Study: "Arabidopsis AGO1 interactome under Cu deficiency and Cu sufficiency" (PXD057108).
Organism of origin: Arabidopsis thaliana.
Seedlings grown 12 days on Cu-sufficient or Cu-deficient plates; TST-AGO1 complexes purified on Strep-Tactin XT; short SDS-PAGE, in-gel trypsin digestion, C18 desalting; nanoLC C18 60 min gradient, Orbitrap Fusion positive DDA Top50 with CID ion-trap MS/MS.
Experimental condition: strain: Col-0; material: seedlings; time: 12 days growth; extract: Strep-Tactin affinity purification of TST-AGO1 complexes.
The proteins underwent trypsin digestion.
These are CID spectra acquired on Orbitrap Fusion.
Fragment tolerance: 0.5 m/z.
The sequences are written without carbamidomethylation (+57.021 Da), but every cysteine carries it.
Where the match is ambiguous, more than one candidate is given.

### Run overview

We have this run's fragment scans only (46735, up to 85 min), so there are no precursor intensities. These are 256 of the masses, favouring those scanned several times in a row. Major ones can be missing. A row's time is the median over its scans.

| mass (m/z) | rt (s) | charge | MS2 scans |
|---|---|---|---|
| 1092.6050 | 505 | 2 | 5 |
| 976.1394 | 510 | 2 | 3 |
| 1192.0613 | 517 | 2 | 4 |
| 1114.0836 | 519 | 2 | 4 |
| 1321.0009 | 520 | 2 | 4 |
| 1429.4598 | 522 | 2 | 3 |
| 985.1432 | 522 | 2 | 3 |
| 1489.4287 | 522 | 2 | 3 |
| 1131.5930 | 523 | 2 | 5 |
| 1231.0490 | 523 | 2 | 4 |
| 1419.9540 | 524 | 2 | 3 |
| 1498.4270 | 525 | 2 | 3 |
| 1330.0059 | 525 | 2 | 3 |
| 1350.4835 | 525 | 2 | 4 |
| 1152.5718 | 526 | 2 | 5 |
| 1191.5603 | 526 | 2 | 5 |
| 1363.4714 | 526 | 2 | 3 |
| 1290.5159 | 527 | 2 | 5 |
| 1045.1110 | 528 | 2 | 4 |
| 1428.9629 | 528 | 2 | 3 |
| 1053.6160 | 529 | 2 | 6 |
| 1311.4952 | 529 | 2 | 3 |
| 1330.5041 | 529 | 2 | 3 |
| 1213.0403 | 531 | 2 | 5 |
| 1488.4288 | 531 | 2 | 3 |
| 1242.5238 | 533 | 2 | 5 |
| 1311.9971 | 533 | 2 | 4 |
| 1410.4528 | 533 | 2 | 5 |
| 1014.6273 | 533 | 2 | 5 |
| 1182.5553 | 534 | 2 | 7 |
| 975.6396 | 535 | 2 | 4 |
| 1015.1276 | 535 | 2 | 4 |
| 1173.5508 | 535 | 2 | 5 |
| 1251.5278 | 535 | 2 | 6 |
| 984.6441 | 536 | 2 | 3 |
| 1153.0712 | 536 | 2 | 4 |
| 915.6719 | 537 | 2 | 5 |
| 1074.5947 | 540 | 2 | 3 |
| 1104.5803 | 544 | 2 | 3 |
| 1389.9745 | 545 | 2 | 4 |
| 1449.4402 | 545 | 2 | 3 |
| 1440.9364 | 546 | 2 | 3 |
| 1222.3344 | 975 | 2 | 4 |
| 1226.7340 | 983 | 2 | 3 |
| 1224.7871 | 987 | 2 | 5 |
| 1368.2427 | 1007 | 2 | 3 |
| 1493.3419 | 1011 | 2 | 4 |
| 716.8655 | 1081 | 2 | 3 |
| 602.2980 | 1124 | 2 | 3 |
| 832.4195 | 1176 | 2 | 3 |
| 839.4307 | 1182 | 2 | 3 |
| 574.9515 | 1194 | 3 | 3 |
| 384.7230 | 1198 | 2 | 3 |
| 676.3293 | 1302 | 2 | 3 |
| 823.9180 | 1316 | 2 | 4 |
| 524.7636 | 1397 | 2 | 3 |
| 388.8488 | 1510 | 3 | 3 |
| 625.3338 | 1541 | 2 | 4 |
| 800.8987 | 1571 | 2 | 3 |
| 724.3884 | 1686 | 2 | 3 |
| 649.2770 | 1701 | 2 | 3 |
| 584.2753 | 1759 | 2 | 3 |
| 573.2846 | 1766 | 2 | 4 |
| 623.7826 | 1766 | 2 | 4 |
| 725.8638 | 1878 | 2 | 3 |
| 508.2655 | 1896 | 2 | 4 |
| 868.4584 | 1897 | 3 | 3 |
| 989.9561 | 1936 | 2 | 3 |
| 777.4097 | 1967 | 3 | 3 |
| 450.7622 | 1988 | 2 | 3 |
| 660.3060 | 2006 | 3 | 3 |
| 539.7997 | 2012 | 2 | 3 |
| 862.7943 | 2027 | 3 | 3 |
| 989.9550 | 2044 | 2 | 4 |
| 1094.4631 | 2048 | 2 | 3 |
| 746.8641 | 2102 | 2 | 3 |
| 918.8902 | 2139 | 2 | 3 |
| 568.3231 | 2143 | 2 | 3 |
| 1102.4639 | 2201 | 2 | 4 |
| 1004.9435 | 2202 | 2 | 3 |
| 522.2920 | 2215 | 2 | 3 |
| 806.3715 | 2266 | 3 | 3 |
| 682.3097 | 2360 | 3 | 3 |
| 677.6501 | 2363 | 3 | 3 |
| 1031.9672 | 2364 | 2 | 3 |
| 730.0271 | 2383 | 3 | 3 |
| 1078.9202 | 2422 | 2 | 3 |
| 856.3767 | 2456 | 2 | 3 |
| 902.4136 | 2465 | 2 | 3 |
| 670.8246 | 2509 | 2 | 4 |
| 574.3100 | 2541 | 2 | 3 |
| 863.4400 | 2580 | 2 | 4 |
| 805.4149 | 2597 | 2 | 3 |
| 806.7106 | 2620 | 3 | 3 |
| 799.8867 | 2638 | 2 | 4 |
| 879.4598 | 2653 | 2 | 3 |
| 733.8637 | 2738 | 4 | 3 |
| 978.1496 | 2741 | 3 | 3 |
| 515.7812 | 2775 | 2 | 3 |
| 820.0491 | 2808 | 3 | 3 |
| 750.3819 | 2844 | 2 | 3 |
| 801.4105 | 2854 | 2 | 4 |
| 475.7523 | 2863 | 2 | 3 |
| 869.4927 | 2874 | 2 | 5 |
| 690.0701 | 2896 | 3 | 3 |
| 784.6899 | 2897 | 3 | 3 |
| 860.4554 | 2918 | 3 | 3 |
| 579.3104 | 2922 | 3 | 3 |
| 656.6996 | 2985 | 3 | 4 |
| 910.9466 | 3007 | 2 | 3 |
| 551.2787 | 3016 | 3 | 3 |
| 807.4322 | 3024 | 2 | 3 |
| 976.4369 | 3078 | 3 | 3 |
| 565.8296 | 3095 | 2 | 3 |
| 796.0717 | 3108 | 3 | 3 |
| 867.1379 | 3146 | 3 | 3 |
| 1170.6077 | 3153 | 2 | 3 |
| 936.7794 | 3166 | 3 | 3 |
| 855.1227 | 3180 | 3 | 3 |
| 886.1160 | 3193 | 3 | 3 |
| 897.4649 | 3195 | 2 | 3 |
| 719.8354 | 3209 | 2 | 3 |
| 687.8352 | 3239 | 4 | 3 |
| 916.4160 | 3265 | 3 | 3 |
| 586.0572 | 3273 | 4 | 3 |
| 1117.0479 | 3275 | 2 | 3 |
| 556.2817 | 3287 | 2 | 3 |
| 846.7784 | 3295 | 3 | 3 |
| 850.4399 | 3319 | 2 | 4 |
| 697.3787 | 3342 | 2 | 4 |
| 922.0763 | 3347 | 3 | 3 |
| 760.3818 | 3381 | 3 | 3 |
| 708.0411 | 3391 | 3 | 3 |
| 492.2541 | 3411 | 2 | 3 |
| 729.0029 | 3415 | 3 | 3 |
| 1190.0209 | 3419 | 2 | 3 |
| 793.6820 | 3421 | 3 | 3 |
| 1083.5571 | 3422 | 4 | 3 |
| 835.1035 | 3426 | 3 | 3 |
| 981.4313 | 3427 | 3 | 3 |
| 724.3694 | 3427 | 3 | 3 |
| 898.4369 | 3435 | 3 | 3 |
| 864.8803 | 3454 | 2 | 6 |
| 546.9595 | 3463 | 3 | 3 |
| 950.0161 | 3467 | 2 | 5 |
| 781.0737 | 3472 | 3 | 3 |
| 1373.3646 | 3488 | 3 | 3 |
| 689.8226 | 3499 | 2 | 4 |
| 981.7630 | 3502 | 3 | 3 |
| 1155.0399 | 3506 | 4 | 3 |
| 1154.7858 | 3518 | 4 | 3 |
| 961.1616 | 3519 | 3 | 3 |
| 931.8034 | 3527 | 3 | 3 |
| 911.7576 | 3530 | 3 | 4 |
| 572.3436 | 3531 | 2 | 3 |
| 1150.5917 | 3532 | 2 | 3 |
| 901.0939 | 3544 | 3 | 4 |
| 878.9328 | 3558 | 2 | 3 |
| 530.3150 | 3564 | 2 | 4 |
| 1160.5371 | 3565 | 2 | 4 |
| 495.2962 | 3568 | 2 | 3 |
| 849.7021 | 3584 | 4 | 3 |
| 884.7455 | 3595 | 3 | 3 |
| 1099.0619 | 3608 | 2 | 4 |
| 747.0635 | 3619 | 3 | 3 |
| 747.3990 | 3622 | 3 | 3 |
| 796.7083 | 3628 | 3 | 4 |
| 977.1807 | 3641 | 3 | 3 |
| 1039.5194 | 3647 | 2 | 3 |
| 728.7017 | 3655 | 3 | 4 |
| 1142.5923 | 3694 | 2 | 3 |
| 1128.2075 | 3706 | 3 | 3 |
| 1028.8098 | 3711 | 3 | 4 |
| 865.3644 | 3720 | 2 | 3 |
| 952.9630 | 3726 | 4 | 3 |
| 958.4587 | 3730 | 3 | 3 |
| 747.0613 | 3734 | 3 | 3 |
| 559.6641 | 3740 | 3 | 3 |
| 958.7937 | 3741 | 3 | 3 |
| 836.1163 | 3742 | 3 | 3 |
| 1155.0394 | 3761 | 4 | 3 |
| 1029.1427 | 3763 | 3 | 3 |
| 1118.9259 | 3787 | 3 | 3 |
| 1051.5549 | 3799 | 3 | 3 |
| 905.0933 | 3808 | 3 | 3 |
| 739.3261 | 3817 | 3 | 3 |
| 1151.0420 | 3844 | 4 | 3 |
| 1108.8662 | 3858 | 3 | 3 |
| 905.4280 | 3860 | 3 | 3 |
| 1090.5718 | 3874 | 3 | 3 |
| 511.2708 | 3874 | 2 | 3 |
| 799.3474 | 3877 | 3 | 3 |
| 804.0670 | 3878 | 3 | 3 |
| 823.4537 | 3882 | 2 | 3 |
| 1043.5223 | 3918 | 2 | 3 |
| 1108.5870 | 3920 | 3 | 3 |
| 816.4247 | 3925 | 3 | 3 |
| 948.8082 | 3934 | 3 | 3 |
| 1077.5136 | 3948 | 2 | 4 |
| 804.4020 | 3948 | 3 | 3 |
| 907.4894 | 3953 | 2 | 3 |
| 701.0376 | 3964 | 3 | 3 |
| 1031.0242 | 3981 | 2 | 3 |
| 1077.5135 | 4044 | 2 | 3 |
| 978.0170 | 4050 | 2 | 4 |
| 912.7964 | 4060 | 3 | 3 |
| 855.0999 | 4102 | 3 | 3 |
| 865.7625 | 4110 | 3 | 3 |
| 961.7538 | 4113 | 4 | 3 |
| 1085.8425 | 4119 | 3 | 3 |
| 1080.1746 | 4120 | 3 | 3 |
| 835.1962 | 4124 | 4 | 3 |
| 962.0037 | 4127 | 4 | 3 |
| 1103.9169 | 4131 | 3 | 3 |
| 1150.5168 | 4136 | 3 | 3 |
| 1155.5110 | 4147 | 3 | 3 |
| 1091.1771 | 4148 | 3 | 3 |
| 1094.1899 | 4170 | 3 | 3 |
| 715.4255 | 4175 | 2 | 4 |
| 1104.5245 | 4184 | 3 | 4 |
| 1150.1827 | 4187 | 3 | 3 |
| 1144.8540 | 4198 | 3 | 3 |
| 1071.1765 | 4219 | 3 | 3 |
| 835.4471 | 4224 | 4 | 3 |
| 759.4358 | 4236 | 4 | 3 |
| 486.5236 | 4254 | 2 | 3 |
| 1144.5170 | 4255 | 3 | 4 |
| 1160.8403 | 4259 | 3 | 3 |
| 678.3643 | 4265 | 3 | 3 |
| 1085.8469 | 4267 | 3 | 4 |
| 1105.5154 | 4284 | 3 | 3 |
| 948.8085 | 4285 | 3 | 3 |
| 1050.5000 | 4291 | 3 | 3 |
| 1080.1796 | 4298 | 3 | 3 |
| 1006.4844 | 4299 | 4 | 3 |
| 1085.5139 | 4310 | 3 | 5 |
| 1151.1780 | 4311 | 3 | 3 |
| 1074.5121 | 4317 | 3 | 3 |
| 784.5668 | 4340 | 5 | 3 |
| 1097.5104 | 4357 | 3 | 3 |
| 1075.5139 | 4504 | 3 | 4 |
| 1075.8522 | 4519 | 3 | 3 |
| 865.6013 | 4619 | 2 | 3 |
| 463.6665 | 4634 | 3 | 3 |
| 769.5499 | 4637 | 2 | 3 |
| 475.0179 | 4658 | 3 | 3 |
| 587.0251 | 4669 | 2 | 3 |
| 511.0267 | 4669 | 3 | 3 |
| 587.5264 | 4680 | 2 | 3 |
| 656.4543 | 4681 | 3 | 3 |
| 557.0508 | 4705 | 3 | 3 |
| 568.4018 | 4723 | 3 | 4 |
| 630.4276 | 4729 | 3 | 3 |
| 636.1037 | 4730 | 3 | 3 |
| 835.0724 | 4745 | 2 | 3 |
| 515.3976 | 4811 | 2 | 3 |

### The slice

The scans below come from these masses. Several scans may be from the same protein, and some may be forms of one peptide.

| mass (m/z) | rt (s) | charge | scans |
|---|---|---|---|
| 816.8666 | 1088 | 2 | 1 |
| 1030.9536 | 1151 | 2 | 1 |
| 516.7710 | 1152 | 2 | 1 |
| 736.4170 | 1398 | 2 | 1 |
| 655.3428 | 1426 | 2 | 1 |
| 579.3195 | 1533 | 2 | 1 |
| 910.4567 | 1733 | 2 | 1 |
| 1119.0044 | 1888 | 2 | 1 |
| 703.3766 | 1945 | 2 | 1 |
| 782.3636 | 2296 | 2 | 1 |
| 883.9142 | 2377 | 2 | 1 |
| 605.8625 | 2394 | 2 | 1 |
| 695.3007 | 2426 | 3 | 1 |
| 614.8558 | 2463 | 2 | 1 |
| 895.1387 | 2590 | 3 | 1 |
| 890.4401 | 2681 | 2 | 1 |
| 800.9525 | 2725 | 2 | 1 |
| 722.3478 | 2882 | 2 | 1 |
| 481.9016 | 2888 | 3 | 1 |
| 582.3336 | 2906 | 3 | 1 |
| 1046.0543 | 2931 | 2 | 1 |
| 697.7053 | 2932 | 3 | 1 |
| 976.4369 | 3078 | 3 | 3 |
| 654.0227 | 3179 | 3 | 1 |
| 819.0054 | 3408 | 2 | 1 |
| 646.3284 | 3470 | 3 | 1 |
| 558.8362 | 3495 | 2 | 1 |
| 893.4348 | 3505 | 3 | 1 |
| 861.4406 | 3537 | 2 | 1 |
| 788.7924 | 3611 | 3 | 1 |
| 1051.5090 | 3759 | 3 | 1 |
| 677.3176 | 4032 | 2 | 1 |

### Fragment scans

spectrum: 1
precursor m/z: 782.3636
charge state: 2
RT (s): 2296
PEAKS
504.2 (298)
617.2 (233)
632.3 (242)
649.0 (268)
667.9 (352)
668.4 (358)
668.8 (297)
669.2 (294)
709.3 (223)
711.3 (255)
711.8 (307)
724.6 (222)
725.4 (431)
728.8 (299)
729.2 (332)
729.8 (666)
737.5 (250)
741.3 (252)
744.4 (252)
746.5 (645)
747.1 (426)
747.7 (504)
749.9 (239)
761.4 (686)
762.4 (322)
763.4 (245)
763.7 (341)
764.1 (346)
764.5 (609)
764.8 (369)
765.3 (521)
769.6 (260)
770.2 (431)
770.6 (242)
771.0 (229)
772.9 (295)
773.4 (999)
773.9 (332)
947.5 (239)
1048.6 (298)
Peak assignments:
| m/z | ion |
|---|---|
| 504.2 | y4+ |
| 632.3 | y5+ |
| 761.4 | y6+ |
| 947.5 | y8+ |
| 1048.6 | y9+ |
| 747.1 | y13++ |
| 617.2 | b6+ |
| 744.4 | y6-NH3+ |
| 773.4 | prec-H2O++ |
| 762.4 | y6+ isotope |
Possible peptides:
1) AGEEETSVEQLSER (confidence 90%)

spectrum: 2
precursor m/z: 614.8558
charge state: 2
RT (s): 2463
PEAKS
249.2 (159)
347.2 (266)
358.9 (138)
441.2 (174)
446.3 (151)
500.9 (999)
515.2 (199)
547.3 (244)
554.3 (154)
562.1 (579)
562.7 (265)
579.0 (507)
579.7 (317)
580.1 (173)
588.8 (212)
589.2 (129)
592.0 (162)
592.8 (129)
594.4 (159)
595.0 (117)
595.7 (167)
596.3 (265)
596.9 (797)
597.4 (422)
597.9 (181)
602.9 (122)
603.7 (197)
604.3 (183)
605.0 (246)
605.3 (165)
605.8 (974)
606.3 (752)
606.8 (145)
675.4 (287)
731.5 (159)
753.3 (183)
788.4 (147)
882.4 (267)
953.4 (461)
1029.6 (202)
Peak assignments:
| m/z | ion |
|---|---|
| 347.2 | y3+ |
| 446.3 | y4+ |
| 547.3 | y5+ |
| 675.4 | y6+ |
| 788.4 | y7+ |
| 1029.6 | y9+ |
| 515.2 | y9++ |
| 579.7 | y10++ |
| 441.2 | b4+ |
| 554.3 | b5+ |
| 882.4 | b8+ |
| 953.4 | b9+ |
| 605.8 | prec-H2O++ |
Possible peptides:
1) AQQLLQTVATR (confidence 99%)

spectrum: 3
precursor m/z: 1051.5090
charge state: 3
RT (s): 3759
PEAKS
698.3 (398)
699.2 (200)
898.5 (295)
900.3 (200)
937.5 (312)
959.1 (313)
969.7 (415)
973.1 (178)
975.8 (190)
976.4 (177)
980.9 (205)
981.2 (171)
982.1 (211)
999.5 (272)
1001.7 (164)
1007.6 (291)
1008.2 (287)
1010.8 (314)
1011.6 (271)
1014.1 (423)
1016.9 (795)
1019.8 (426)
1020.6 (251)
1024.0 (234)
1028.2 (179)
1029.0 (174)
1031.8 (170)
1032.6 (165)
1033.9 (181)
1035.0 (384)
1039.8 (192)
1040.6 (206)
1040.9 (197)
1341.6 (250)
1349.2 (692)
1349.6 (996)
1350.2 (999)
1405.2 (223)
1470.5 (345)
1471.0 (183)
Peak assignments:
| m/z | ion |
|---|---|
| 698.3 | y6+ |
| 898.5 | y8+ |
| 969.7 | y9+ |
| 1349.6 | y27++ |
| 1470.5 | y29++ |
| 980.9 | y29+++ |
| 999.5 | b10+ |
| 699.2 | y6+ isotope |
Possible peptides:
1) NVNQPSSQGSEGNKSGSPSDLLASLSINDHL (confidence 60%)

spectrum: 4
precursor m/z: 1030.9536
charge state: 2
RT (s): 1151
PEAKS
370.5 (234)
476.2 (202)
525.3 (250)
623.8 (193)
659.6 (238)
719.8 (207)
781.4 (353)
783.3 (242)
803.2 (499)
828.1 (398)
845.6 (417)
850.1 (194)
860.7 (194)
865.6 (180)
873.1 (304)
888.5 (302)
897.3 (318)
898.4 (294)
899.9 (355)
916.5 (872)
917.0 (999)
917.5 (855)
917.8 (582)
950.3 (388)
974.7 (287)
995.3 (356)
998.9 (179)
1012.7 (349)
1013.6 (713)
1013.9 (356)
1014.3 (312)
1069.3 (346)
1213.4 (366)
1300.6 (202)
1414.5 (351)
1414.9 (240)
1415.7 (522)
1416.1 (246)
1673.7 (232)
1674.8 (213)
Peak assignments:
| m/z | ion |
|---|---|
| 781.4 | y9+ |
| 1069.3 | y13+ |
| 1213.4 | y15+ |
| 1300.6 | y16+ |
| 1414.5 | y18+ |
| 1673.7 | y21+ |
| 1674.8 | y21+ isotope |
Possible peptides:
1) GSGSVSTAGGSGSGSGSGTGSSSTGK (confidence 90%)

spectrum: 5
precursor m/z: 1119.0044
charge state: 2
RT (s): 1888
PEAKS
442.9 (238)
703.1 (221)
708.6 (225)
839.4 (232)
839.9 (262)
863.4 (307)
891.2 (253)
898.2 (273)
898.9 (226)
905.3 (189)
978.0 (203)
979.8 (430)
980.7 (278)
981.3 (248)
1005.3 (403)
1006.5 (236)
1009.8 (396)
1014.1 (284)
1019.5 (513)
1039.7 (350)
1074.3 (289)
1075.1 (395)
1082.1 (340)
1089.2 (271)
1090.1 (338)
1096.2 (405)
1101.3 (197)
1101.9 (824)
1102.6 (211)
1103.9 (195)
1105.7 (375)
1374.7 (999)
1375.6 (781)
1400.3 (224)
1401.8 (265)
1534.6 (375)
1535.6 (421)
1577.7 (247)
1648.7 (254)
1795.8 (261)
Peak assignments:
| m/z | ion |
|---|---|
| 708.6 | y6+ |
| 1374.7 | y12+ |
| 1534.6 | y13+ |
| 898.2 | y15++ |
| 1019.5 | y17++ |
| 863.4 | b7+ |
| 1401.8 | b12+ |
| 1102.6 | b9-H2O+ |
| 1375.6 | y12+ isotope |
| 1535.6 | y13+ isotope |
Possible peptides:
1) AENKFLCPCHGSQYNAQGR (confidence 90%)

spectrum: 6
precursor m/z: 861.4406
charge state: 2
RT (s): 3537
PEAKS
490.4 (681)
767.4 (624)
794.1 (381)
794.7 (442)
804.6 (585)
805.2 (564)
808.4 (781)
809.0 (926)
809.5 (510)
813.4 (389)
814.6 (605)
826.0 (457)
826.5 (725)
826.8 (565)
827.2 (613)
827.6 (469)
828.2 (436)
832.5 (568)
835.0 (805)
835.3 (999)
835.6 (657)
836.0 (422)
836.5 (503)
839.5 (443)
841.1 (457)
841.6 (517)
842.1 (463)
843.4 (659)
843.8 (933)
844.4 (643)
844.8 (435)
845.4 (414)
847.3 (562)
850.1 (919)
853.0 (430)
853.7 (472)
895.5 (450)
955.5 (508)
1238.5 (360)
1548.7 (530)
Peak assignments:
| m/z | ion |
|---|---|
| 490.4 | y4+ |
| 767.4 | y6+ |
| 895.5 | y7+ |
| 1238.5 | y10+ |
| 827.2 | b8+ |
| 955.5 | b9+ |
Possible peptides:
1) GLAIEEDVQNYTTIR (confidence 90%)

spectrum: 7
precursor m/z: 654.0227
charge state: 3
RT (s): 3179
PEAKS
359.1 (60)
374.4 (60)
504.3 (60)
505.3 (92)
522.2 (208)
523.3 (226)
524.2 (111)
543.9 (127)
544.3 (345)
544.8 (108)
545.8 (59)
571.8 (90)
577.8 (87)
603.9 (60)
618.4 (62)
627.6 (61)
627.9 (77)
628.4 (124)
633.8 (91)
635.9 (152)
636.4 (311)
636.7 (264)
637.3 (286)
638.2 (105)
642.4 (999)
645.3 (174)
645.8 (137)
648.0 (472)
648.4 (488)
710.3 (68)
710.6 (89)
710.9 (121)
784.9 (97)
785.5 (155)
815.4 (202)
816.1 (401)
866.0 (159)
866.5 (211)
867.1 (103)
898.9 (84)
Peak assignments: no assignments
Possible peptides: unidentified

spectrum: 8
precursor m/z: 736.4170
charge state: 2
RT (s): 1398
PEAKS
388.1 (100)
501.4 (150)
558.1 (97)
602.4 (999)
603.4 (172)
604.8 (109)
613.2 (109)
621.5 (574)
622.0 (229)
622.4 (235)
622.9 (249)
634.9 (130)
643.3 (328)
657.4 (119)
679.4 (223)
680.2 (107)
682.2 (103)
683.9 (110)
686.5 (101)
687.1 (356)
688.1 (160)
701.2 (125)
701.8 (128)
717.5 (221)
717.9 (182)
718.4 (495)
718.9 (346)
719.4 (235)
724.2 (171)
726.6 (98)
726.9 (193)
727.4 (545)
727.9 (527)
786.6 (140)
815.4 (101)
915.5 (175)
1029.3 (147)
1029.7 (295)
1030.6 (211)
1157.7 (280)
Peak assignments:
| m/z | ion |
|---|---|
| 388.1 | y3+ |
| 501.4 | y4+ |
| 657.4 | y6+ |
| 786.6 | y7+ |
| 915.5 | y8+ |
| 1029.7 | y9+ |
| 1157.7 | y10+ |
| 643.3 | y11++ |
| 687.1 | y12++ |
| 686.5 | b6+ |
| 815.4 | b7+ |
| 727.4 | prec-H2O++ |
| 1030.6 | y9+ isotope |
Possible peptides:
1) VSKKNEEGVIVNR (confidence 99%)

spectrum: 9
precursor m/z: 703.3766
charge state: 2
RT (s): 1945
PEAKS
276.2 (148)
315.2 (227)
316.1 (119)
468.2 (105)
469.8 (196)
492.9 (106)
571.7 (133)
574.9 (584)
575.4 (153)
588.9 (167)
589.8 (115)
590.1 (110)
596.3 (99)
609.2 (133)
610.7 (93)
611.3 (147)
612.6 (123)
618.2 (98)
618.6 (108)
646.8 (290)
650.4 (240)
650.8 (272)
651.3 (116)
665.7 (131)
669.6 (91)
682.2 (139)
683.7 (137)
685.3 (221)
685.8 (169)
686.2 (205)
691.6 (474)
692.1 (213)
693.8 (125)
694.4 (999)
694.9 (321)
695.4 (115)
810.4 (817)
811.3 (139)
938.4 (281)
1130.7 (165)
Peak assignments:
| m/z | ion |
|---|---|
| 276.2 | y2+ |
| 810.4 | y7+ |
| 938.4 | y8+ |
| 469.8 | y8++ |
| 574.9 | y10++ |
| 618.6 | y11++ |
| 646.8 | y12++ |
| 468.2 | b5+ |
| 596.3 | b6+ |
| 1130.7 | b11+ |
| 694.4 | prec-H2O++ |
| 811.3 | y7+ isotope |
Possible peptides:
1) IGSPIKGYGQETR (confidence 99%)

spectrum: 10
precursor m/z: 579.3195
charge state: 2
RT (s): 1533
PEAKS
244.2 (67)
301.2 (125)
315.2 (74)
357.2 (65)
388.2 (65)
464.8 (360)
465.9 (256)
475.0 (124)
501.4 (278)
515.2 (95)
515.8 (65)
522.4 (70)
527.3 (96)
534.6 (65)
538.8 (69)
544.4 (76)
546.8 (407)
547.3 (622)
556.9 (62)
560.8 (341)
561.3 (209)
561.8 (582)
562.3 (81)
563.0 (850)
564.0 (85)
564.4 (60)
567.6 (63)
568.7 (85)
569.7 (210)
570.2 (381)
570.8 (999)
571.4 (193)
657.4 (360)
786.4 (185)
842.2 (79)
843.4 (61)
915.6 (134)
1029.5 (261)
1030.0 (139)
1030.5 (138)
Against scan 8, the neutral mass is about 314.20 Da lighter. The peaks in common include that scan's y3+, y7+, y8+ and y9+.
Peak assignments:
| m/z | ion |
|---|---|
| 388.2 | y3+ |
| 301.2 | y5++ |
| 786.4 | y7+ |
| 915.6 | y8+ |
| 1029.5 | y9+ |
| 515.2 | y9++ |
| 501.4 | y4+ or b4+ |
| 657.4 | y6+ or b6+ |
| 570.8 | prec-H2O++ |
Possible peptides:
1) KNEEGVIVNR (confidence 99%)

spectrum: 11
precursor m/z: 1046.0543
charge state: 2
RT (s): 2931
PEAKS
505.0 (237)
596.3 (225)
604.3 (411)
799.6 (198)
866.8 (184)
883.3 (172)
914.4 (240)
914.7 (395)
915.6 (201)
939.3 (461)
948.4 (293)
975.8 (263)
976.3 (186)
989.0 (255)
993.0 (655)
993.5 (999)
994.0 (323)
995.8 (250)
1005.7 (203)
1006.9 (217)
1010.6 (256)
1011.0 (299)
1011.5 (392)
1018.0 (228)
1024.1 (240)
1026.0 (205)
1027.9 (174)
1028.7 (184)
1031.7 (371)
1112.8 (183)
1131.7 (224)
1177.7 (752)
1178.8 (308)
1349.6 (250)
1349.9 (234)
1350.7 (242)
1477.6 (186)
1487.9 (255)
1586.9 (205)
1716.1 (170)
Peak assignments:
| m/z | ion |
|---|---|
| 505.0 | y4+ |
| 604.3 | y5+ |
| 1177.7 | y10+ |
| 1349.6 | y12+ |
| 1477.6 | y13+ |
| 939.3 | y17++ |
| 995.8 | y18++ |
| 799.6 | b8+ |
| 914.7 | b9+ |
| 1011.5 | b10+ |
| 1112.8 | b11+ |
| 1487.9 | b14+ |
| 1586.9 | b15+ |
| 1716.1 | b16+ |
| 596.3 | b6-H2O+ |
| 993.5 | b10-H2O+ |
| 915.6 | b9+ isotope |
| 1178.8 | y10+ isotope |
Possible peptides:
1) TLTQGLKGDPTYLVVENDK (confidence 99%)

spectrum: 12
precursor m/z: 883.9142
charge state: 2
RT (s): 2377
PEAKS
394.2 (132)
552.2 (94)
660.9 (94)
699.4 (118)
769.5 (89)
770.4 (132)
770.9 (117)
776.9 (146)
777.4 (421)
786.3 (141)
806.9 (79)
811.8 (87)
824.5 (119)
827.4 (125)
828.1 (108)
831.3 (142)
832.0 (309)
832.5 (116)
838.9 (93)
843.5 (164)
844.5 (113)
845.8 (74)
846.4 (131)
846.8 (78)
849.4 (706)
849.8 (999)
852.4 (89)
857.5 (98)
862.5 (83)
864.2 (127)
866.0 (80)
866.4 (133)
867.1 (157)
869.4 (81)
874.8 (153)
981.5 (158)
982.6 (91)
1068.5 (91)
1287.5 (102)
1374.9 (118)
Peak assignments:
| m/z | ion |
|---|---|
| 394.2 | y3+ |
| 981.5 | y9+ |
| 1068.5 | y10+ |
| 776.9 | y14++ |
| 552.2 | b5+ |
| 699.4 | b6+ |
| 786.3 | b7+ |
| 843.5 | b8+ |
| 824.5 | y15-H2O++ |
| 874.8 | prec-H2O++ |
| 844.5 | b8+ isotope |
| 982.6 | y9+ isotope |
Possible peptides:
1) TLHEAFSGCGTIVSCK (confidence 90%)

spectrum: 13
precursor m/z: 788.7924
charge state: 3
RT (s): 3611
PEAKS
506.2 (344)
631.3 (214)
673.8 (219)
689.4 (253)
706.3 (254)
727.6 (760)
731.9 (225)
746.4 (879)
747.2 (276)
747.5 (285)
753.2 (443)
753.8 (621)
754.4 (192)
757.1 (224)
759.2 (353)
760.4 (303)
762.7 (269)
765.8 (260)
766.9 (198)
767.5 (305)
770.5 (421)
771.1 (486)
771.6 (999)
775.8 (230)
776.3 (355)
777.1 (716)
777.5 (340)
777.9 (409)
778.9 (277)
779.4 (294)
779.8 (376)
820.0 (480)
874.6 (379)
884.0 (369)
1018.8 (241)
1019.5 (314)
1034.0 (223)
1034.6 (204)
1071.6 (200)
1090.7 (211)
Peak assignments:
| m/z | ion |
|---|---|
| 746.4 | y7+ |
| 874.6 | y8+ |
| 771.6 | y14++ |
| 820.0 | y15++ |
| 884.0 | y16++ |
| 1034.0 | y19++ |
| 1090.7 | y20++ |
| 727.6 | y20+++ |
| 762.7 | y14-H2O++ |
| 689.4 | y6+ or b13++ |
Possible peptides:
1) AILNSVKPELLQALKGGLTNER (confidence 90%)

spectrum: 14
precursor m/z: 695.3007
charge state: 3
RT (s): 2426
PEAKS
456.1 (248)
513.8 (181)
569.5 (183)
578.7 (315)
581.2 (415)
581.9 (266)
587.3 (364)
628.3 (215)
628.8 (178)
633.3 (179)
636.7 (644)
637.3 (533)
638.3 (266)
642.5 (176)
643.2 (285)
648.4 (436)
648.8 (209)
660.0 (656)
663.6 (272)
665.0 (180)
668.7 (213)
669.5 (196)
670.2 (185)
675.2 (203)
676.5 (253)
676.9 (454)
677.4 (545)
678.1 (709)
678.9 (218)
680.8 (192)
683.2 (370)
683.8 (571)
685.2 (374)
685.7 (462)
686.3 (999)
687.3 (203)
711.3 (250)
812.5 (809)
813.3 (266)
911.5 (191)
Peak assignments:
| m/z | ion |
|---|---|
| 711.3 | y6+ |
| 812.5 | y7+ |
| 911.5 | y8+ |
| 513.8 | b9++ |
| 636.7 | b11++ |
| 456.1 | b8++ or y8++ |
| 587.3 | y10++ or b10++ |
| 813.3 | y7+ isotope |
Possible peptides:
1) EHEESNNADFVTDYTNAK (confidence 90%)

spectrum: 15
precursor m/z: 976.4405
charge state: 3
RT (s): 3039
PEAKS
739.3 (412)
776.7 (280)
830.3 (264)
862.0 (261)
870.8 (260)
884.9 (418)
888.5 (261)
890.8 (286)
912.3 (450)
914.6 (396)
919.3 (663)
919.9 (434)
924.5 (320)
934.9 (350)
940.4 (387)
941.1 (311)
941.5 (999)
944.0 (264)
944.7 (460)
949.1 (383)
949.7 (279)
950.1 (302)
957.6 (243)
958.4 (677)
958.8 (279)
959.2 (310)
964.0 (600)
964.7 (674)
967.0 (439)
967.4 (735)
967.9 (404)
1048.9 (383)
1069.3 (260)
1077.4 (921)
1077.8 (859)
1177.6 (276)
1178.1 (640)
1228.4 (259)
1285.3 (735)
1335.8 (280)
Peak assignments:
| m/z | ion |
|---|---|
| 967.4 | y17++ |
| 1048.9 | y18++ |
| 1077.4 | y19++ |
| 1177.6 | y21++ |
| 1228.4 | y22++ |
| 1285.3 | y23++ |
| 1335.8 | y24++ |
| 890.8 | y24+++ |
| 914.6 | y25+++ |
| 830.3 | b16-H2O++ |
Possible peptides:
1) DAATNTSLGYGYVNYSNTDDAEKAMQK (confidence 90%)

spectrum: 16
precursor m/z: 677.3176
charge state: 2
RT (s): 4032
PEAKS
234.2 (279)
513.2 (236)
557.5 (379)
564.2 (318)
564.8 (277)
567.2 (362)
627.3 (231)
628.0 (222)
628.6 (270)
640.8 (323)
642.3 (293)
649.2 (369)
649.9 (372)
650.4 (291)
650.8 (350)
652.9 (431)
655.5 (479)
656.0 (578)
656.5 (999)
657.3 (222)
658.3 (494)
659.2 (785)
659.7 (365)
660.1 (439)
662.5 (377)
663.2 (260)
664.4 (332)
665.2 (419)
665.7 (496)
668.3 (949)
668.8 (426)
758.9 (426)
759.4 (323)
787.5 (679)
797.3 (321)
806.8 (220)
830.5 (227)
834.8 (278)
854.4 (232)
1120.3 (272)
Peak assignments:
| m/z | ion |
|---|---|
| 234.2 | y2+ |
| 557.5 | y5+ |
| 658.3 | y6+ |
| 787.5 | y7+ |
| 567.2 | b4+ |
| 797.3 | b6+ |
| 668.3 | prec-H2O++ |
Possible peptides:
1) [+42.0106]-MDDYETPLLSK (confidence 90%)

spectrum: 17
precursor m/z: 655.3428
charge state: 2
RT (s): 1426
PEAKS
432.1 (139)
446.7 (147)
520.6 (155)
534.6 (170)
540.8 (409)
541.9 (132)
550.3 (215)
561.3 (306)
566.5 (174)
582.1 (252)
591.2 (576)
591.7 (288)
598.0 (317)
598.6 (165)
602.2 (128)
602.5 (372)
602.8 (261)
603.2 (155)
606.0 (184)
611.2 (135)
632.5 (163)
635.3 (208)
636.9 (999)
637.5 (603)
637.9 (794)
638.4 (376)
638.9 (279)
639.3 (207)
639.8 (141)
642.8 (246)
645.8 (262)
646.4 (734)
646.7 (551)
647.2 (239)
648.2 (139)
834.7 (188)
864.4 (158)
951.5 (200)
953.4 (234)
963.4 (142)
Peak assignments:
| m/z | ion |
|---|---|
| 953.4 | y8+ |
| 591.2 | y10++ |
| 963.4 | b8+ |
| 646.4 | prec-H2O++ |
Possible peptides:
1) KLDTAYRDAEK (confidence 99%)

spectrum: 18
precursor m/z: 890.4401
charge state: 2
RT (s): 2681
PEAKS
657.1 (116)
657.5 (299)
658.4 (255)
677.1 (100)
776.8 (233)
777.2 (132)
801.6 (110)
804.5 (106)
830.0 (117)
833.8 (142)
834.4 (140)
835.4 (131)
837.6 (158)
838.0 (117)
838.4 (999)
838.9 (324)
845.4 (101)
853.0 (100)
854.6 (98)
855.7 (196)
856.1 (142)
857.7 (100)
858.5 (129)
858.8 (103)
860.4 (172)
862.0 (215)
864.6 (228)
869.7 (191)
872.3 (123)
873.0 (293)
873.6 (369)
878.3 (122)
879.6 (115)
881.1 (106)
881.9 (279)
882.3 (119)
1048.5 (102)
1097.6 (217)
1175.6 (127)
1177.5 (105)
Peak assignments:
| m/z | ion |
|---|---|
| 657.5 | y7+ |
| 804.5 | y8+ |
Possible peptides:
1) SMTASGAQNQFPIAAASK (confidence 60%)

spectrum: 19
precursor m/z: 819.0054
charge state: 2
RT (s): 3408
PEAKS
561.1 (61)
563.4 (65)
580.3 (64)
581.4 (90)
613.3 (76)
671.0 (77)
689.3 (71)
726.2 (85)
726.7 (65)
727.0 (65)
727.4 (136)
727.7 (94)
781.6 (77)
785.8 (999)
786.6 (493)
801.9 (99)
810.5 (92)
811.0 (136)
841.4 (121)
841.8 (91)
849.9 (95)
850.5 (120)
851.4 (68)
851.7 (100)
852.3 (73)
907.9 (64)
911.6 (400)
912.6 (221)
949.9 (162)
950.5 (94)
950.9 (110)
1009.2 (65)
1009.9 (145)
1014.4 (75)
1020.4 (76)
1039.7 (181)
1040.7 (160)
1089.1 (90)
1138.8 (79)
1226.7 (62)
Peak assignments:
| m/z | ion |
|---|---|
| 911.6 | y8+ |
| 1039.7 | y9+ |
| 1138.8 | y10+ |
| 613.3 | y11++ |
| 726.7 | b7+ |
| 580.3 | b6-H2O+ |
| 581.4 | b6-NH3+ |
| 912.6 | y8+ isotope |
Possible peptides:
1) AILNSVKPELLQALK (confidence 90%)

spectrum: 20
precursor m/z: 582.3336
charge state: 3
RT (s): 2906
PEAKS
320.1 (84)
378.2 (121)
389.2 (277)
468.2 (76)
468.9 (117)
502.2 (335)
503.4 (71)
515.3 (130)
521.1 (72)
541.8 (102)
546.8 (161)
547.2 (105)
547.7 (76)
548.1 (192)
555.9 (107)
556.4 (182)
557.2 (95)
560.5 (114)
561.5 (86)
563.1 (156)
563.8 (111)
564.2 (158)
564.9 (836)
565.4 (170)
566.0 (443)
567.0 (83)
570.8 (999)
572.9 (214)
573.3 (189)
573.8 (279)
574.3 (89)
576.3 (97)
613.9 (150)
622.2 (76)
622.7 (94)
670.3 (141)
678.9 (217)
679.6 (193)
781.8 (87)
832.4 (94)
Peak assignments:
| m/z | ion |
|---|---|
| 389.2 | y3+ |
| 502.2 | y4+ |
| 564.9 | y10++ |
| 515.3 | b10++ |
| 622.7 | b12++ |
| 678.9 | b13++ |
| 503.4 | y4+ isotope |
Possible peptides:
1) QTGKTTIAIDTILNQK (confidence 90%)

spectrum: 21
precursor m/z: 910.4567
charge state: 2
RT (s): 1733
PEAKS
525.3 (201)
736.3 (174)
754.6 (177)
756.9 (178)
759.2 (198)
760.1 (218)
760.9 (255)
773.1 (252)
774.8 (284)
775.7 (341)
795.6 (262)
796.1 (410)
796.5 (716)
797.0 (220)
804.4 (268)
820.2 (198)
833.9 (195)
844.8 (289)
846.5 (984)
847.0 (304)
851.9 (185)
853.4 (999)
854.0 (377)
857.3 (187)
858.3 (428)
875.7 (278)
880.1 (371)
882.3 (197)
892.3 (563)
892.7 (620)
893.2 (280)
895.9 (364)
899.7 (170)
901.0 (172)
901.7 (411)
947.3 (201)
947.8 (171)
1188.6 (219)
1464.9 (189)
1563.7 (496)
Peak assignments:
| m/z | ion |
|---|---|
| 947.3 | y8+ |
| 1563.7 | y14+ |
| 846.5 | y15++ |
| 1188.6 | b11+ |
| 901.7 | prec-H2O++ |
Possible peptides:
1) KKAGEEETSVEQLSER (confidence 90%)

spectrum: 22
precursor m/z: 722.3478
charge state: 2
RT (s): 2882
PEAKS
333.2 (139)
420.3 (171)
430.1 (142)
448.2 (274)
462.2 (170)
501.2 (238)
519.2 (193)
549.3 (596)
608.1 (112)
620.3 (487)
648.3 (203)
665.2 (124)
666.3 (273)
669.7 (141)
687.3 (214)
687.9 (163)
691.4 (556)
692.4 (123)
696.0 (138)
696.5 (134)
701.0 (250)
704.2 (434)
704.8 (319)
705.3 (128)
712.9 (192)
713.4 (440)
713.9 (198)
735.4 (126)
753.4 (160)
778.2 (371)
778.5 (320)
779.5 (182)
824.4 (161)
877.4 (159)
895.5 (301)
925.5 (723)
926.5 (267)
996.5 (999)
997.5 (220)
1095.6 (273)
Peak assignments:
| m/z | ion |
|---|---|
| 333.2 | y3+ |
| 462.2 | y4+ |
| 549.3 | y5+ |
| 620.3 | y6+ |
| 691.4 | y7+ |
| 778.2 | y8+ |
| 925.5 | y9+ |
| 996.5 | y10+ |
| 1095.6 | y11+ |
| 448.2 | b5+ |
| 519.2 | b6+ |
| 666.3 | b7+ |
| 753.4 | b8+ |
| 824.4 | b9+ |
| 895.5 | b10+ |
| 430.1 | b5-H2O+ |
| 501.2 | b6-H2O+ |
| 648.3 | b7-H2O+ |
| 735.4 | b8-H2O+ |
| 877.4 | b10-H2O+ |
| 420.3 | a5+ |
| 713.4 | prec-H2O++ |
| 692.4 | y7+ isotope |
| 926.5 | y9+ isotope |
| 997.5 | y10+ isotope |
Possible peptides:
1) GSGFVAFSAASEASR (confidence 99%)

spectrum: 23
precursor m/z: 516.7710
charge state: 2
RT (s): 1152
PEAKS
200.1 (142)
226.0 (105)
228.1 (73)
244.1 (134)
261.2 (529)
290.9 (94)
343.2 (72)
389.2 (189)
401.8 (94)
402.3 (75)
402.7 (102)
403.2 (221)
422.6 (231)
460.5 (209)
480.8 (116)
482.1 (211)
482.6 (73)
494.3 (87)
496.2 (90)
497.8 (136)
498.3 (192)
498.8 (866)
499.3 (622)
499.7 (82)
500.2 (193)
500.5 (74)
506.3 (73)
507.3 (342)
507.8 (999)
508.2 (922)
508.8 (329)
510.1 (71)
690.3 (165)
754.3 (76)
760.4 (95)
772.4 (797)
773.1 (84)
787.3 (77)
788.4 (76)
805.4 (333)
Peak assignments:
| m/z | ion |
|---|---|
| 261.2 | y2+ |
| 690.3 | y6+ |
| 805.4 | y7+ |
| 403.2 | y7++ |
| 228.1 | b2+ |
| 343.2 | b3+ |
| 772.4 | b7+ |
| 244.1 | y2-NH3+ |
| 787.3 | y7-H2O+ |
| 754.3 | b7-H2O+ |
| 200.1 | a2+ |
| 507.8 | prec-H2O++ |
Possible peptides:
1) NLDKSVDNK (confidence 90%)

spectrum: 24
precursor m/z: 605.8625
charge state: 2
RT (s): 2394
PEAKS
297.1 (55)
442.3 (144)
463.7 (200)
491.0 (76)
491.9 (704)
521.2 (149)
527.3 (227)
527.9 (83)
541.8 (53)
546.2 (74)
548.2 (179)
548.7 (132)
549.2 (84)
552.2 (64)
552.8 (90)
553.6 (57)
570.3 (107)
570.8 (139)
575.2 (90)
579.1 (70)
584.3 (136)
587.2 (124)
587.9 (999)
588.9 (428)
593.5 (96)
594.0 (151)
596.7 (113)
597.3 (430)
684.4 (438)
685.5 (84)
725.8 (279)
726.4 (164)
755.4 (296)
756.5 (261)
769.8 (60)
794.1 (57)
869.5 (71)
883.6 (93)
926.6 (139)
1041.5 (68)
Peak assignments:
| m/z | ion |
|---|---|
| 684.4 | y6+ |
| 755.4 | y7+ |
| 883.6 | y8+ |
| 442.3 | y8++ |
| 491.9 | y9++ |
| 527.3 | b5+ |
| 570.3 | y5-NH3+ |
| 597.3 | prec-H2O++ |
| 685.5 | y6+ isotope |
Possible peptides:
1) VEVKAPGILER (confidence 99%)

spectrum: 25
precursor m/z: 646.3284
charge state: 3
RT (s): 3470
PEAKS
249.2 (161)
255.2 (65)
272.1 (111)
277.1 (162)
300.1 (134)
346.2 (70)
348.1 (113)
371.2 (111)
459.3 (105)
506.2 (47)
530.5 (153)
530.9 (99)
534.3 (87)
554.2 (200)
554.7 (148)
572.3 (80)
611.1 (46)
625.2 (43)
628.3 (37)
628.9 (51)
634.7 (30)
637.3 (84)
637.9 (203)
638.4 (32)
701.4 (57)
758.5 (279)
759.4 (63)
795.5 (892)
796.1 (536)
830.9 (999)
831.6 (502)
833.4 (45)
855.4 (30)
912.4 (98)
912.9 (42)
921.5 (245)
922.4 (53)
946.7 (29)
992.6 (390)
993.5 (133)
Peak assignments: no assignments
Possible peptides: unidentified

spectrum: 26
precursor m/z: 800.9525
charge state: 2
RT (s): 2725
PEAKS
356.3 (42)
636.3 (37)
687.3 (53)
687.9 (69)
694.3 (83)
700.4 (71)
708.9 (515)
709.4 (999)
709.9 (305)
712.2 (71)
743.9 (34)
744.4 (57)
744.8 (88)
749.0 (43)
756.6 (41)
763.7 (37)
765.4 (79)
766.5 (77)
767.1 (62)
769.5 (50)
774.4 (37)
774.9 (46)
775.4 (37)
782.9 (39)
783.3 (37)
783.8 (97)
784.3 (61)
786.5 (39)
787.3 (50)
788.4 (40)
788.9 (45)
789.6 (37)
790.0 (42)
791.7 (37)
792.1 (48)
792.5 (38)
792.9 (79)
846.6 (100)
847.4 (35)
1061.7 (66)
Peak assignments:
| m/z | ion |
|---|---|
| 636.3 | y5+ |
| 846.6 | y7+ |
| 1061.7 | y9+ |
| 709.4 | y12++ |
| 744.8 | y13++ |
Possible peptides:
1) LAPEESQPITFLKK (confidence 90%)

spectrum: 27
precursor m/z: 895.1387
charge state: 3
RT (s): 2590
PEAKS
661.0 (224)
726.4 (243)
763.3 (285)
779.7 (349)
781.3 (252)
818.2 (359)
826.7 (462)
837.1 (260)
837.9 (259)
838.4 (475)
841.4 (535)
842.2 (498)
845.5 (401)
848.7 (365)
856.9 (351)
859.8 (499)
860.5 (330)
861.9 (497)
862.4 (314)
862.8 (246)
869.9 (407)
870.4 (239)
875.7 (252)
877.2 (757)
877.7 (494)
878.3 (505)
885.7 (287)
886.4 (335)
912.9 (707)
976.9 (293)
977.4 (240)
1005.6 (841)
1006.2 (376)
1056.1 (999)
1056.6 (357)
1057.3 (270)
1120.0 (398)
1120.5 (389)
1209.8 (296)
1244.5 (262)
Peak assignments:
| m/z | ion |
|---|---|
| 1209.8 | y12+ |
| 912.9 | y18++ |
| 976.9 | y20++ |
| 1005.6 | y21++ |
| 1056.1 | y22++ |
| 1120.0 | y23++ |
| 1244.5 | y25++ |
| 862.4 | y26+++ |
| 870.4 | y9-NH3+ |
Possible peptides:
1) VPTFQTGGAPSSSEQPKPVVVTTSGPK (confidence 90%)

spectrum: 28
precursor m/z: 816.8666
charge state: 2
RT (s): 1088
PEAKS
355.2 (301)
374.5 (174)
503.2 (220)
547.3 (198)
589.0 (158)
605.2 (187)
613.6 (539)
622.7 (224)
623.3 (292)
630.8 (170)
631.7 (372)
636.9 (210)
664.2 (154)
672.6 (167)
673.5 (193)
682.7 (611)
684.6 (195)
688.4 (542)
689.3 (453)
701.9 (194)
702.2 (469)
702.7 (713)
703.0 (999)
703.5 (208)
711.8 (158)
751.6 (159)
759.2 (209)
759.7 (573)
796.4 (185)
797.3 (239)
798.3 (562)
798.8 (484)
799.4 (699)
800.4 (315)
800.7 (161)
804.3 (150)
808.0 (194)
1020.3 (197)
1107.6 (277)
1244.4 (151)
Peak assignments:
| m/z | ion |
|---|---|
| 503.2 | y5+ |
| 1020.3 | y11+ |
| 1107.6 | y12+ |
| 1244.4 | y13+ |
| 622.7 | y13++ |
| 672.6 | y14++ |
| 759.7 | y16++ |
| 804.3 | y9-NH3+ |
| 808.0 | prec-H2O++ |
Possible peptides:
1) DSSVHSQAGSSSGPSSR (confidence 90%)

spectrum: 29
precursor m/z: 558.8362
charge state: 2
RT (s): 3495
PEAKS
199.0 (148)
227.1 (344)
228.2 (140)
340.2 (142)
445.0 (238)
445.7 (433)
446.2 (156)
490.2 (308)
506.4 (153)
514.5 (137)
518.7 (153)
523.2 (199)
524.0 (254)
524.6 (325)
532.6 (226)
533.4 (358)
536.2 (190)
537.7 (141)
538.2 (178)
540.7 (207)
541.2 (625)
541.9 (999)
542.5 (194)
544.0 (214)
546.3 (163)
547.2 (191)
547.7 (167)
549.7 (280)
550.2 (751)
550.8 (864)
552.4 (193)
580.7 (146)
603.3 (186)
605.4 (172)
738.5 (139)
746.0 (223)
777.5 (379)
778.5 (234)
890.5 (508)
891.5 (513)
Peak assignments:
| m/z | ion |
|---|---|
| 490.2 | y4+ |
| 603.3 | y5+ |
| 777.5 | y7+ |
| 890.5 | y8+ |
| 445.7 | y8++ |
| 227.1 | b2+ |
| 340.2 | b3+ |
| 514.5 | b5+ |
| 550.2 | prec-H2O++ |
| 550.8 | prec-NH3++ |
| 778.5 | y7+ isotope |
Possible peptides:
1) LLLSSISDLR (confidence 45%)
2) LLISSISDIR (confidence 45%)
The sequence fits with Ile and with Leu.

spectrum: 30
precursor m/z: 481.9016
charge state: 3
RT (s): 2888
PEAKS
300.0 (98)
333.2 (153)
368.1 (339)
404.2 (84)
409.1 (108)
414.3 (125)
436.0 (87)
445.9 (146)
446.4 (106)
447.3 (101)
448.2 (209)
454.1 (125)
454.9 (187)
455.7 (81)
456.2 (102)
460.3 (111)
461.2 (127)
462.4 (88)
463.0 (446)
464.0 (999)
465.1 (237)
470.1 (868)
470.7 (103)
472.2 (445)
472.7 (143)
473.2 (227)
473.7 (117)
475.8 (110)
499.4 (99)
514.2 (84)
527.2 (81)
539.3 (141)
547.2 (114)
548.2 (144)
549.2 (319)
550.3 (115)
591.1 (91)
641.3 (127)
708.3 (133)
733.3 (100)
Peak assignments:
| m/z | ion |
|---|---|
| 333.2 | y3+ |
| 549.2 | y5+ |
| 463.0 | y9++ |
| 548.2 | y11++ |
| 368.1 | b8-H2O++ |
| 448.2 | b5+ or b10++ |
| 550.3 | y5+ isotope |
Possible peptides:
1) GSGFVAFSAASEASR (confidence 90%)

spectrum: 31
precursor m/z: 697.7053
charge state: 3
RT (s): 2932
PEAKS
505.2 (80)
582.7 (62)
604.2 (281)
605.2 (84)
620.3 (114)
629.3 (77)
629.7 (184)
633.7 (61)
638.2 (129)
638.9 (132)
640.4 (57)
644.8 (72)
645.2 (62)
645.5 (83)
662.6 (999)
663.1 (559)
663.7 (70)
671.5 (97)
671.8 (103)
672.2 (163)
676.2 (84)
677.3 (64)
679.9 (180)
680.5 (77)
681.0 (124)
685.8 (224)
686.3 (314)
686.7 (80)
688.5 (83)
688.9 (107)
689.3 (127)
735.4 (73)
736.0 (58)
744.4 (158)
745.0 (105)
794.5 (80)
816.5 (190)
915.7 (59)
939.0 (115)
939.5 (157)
The same neutral mass as scan 11, in a different charge state and at about the same time. Shared peaks include scan 11's y4+, y5+ and y17++.
Peak assignments:
| m/z | ion |
|---|---|
| 505.2 | y4+ |
| 604.2 | y5+ |
| 816.5 | y7+ |
| 939.0 | y17++ |
| 744.4 | b14++ |
| 915.7 | b17++ |
| 735.4 | b14-H2O++ |
| 605.2 | y5+ isotope |
Possible peptides:
1) TLTQGLKGDPTYLVVENDK (confidence 90%)

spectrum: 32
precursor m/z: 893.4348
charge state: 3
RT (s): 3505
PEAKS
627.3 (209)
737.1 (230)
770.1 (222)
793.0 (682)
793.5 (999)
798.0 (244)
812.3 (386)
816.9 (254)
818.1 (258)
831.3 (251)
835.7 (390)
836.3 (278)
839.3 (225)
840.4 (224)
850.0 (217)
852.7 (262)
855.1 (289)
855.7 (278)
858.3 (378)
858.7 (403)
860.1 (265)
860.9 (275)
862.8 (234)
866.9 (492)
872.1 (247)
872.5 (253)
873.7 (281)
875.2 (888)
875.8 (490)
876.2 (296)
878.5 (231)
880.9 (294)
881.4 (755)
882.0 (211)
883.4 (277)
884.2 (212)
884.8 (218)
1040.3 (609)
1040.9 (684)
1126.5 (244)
Peak assignments: no assignments
Possible peptides: unassigned

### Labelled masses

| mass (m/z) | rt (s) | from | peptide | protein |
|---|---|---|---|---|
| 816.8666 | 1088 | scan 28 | DSSVHSQAGSSSGPSSR | NUP155 |
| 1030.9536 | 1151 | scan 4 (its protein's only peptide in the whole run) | GSGSVSTAGGSGSGSGSGTGSSSTGK | Exocyst subunit Exo70 family protein (A0A7G2FNS0) (rests on one peptide) |
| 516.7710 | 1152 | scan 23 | NLDKSVDNK | PAB4 |
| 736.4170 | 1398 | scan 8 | VSKKNEEGVIVNR | LFNR2 |
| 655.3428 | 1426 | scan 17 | KLDTAYRDAEK | YTH domain-containing family protein (Q9LVM8) |
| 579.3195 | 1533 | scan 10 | KNEEGVIVNR | LFNR2 |
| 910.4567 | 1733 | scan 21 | KKAGEEETSVEQLSER | YTH domain-containing family protein (Q9LVM8) |
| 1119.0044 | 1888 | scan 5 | AENKFLCPCHGSQYNAQGR | petC |
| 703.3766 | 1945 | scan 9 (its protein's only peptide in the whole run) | IGSPIKGYGQETR | TIM21 (rests on one peptide) |
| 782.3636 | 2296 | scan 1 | AGEEETSVEQLSER | YTH domain-containing family protein (Q9LVM8) |
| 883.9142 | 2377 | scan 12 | TLHEAFSGCGTIVSCK | PAB4 |
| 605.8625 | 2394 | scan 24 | VEVKAPGILER | ATPA |
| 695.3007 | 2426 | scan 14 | EHEESNNADFVTDYTNAK | YTH domain-containing family protein (A0A384LL64) |
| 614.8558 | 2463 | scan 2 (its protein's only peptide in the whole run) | AQQLLQTVATR | ATJ13 (rests on one peptide) |
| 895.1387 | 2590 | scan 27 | VPTFQTGGAPSSSEQPKPVVVTTSGPK | At3g27700 |
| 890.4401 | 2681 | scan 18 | SMTASGAQNQFPIAAASK (uncertain) | At3g27700, if the peptide is right |
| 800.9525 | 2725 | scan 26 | LAPEESQPITFLKK | FAD6 |
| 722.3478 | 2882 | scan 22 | GSGFVAFSAASEASR | PAB4 |
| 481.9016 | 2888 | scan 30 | GSGFVAFSAASEASR | PAB4 |
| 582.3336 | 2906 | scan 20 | QTGKTTIAIDTILNQK | ATPA |
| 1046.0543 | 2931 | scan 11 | TLTQGLKGDPTYLVVENDK | petC |
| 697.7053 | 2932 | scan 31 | TLTQGLKGDPTYLVVENDK | petC |
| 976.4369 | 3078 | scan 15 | DAATNTSLGYGYVNYSNTDDAEKAMQK | PAB4 |
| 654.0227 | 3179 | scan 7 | unassigned | - |
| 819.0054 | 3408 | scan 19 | AILNSVKPELLQALK | ATPA |
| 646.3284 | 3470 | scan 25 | unassigned | - |
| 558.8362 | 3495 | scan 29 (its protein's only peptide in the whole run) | LLLSSISDLR (I or L uncertain) | Protein kinase superfamily protein (A0A1P8B4A5) (rests on one peptide) |
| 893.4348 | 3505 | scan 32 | unassigned | - |
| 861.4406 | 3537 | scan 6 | GLAIEEDVQNYTTIR | FRO6 (or a close relative) |
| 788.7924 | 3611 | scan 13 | AILNSVKPELLQALKGGLTNER | ATPA |
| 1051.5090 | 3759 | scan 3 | NVNQPSSQGSEGNKSGSPSDLLASLSINDHL (uncertain) | PAB4, if the peptide is right |
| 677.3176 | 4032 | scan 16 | [+42.0106]-MDDYETPLLSK | FRO6 |

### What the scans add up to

- Scans 1, 17 and 21: 3 peptides of YTH domain-containing family protein (Q9LVM8). These scans cover residues 380-390 and 517-532 of its 552 residues.
- Scans 5, 11 and 31: 2 peptides of Cytochrome b6-f complex iron-sulfur subunit, chloroplastic (petC, Q9ZR03). These scans cover residues 128-146 and 169-187 of its 229 residues.
- Scans 6 and 16: 2 peptides of Ferric reduction oxidase 6 (FRO6, Q8RWS6). These scans cover residues 1-11 and 660-674 of its 738 residues. 1 of the peptides could also come from a close relative.
- Scans 8 and 10: 2 peptides of Ferredoxin--NADP reductase, leaf isozyme 2, chloroplastic (LFNR2, Q8W493). These scans cover residues 74-86 of its 369 residues.
- Scans 12, 15, 22, 23 and 30: 4 peptides of Polyadenylate-binding protein 4 (PAB4, O22173). These scans cover residues 80-106, 140-164 and 369-383 of its 662 residues. Scan 3 may belong here too.
- Scans 13, 19, 20 and 24: 4 peptides of ATP synthase subunit alpha, mitochondrial (ATPA, P92549). These scans cover residues 131-141, 174-189 and 470-491 of its 507 residues.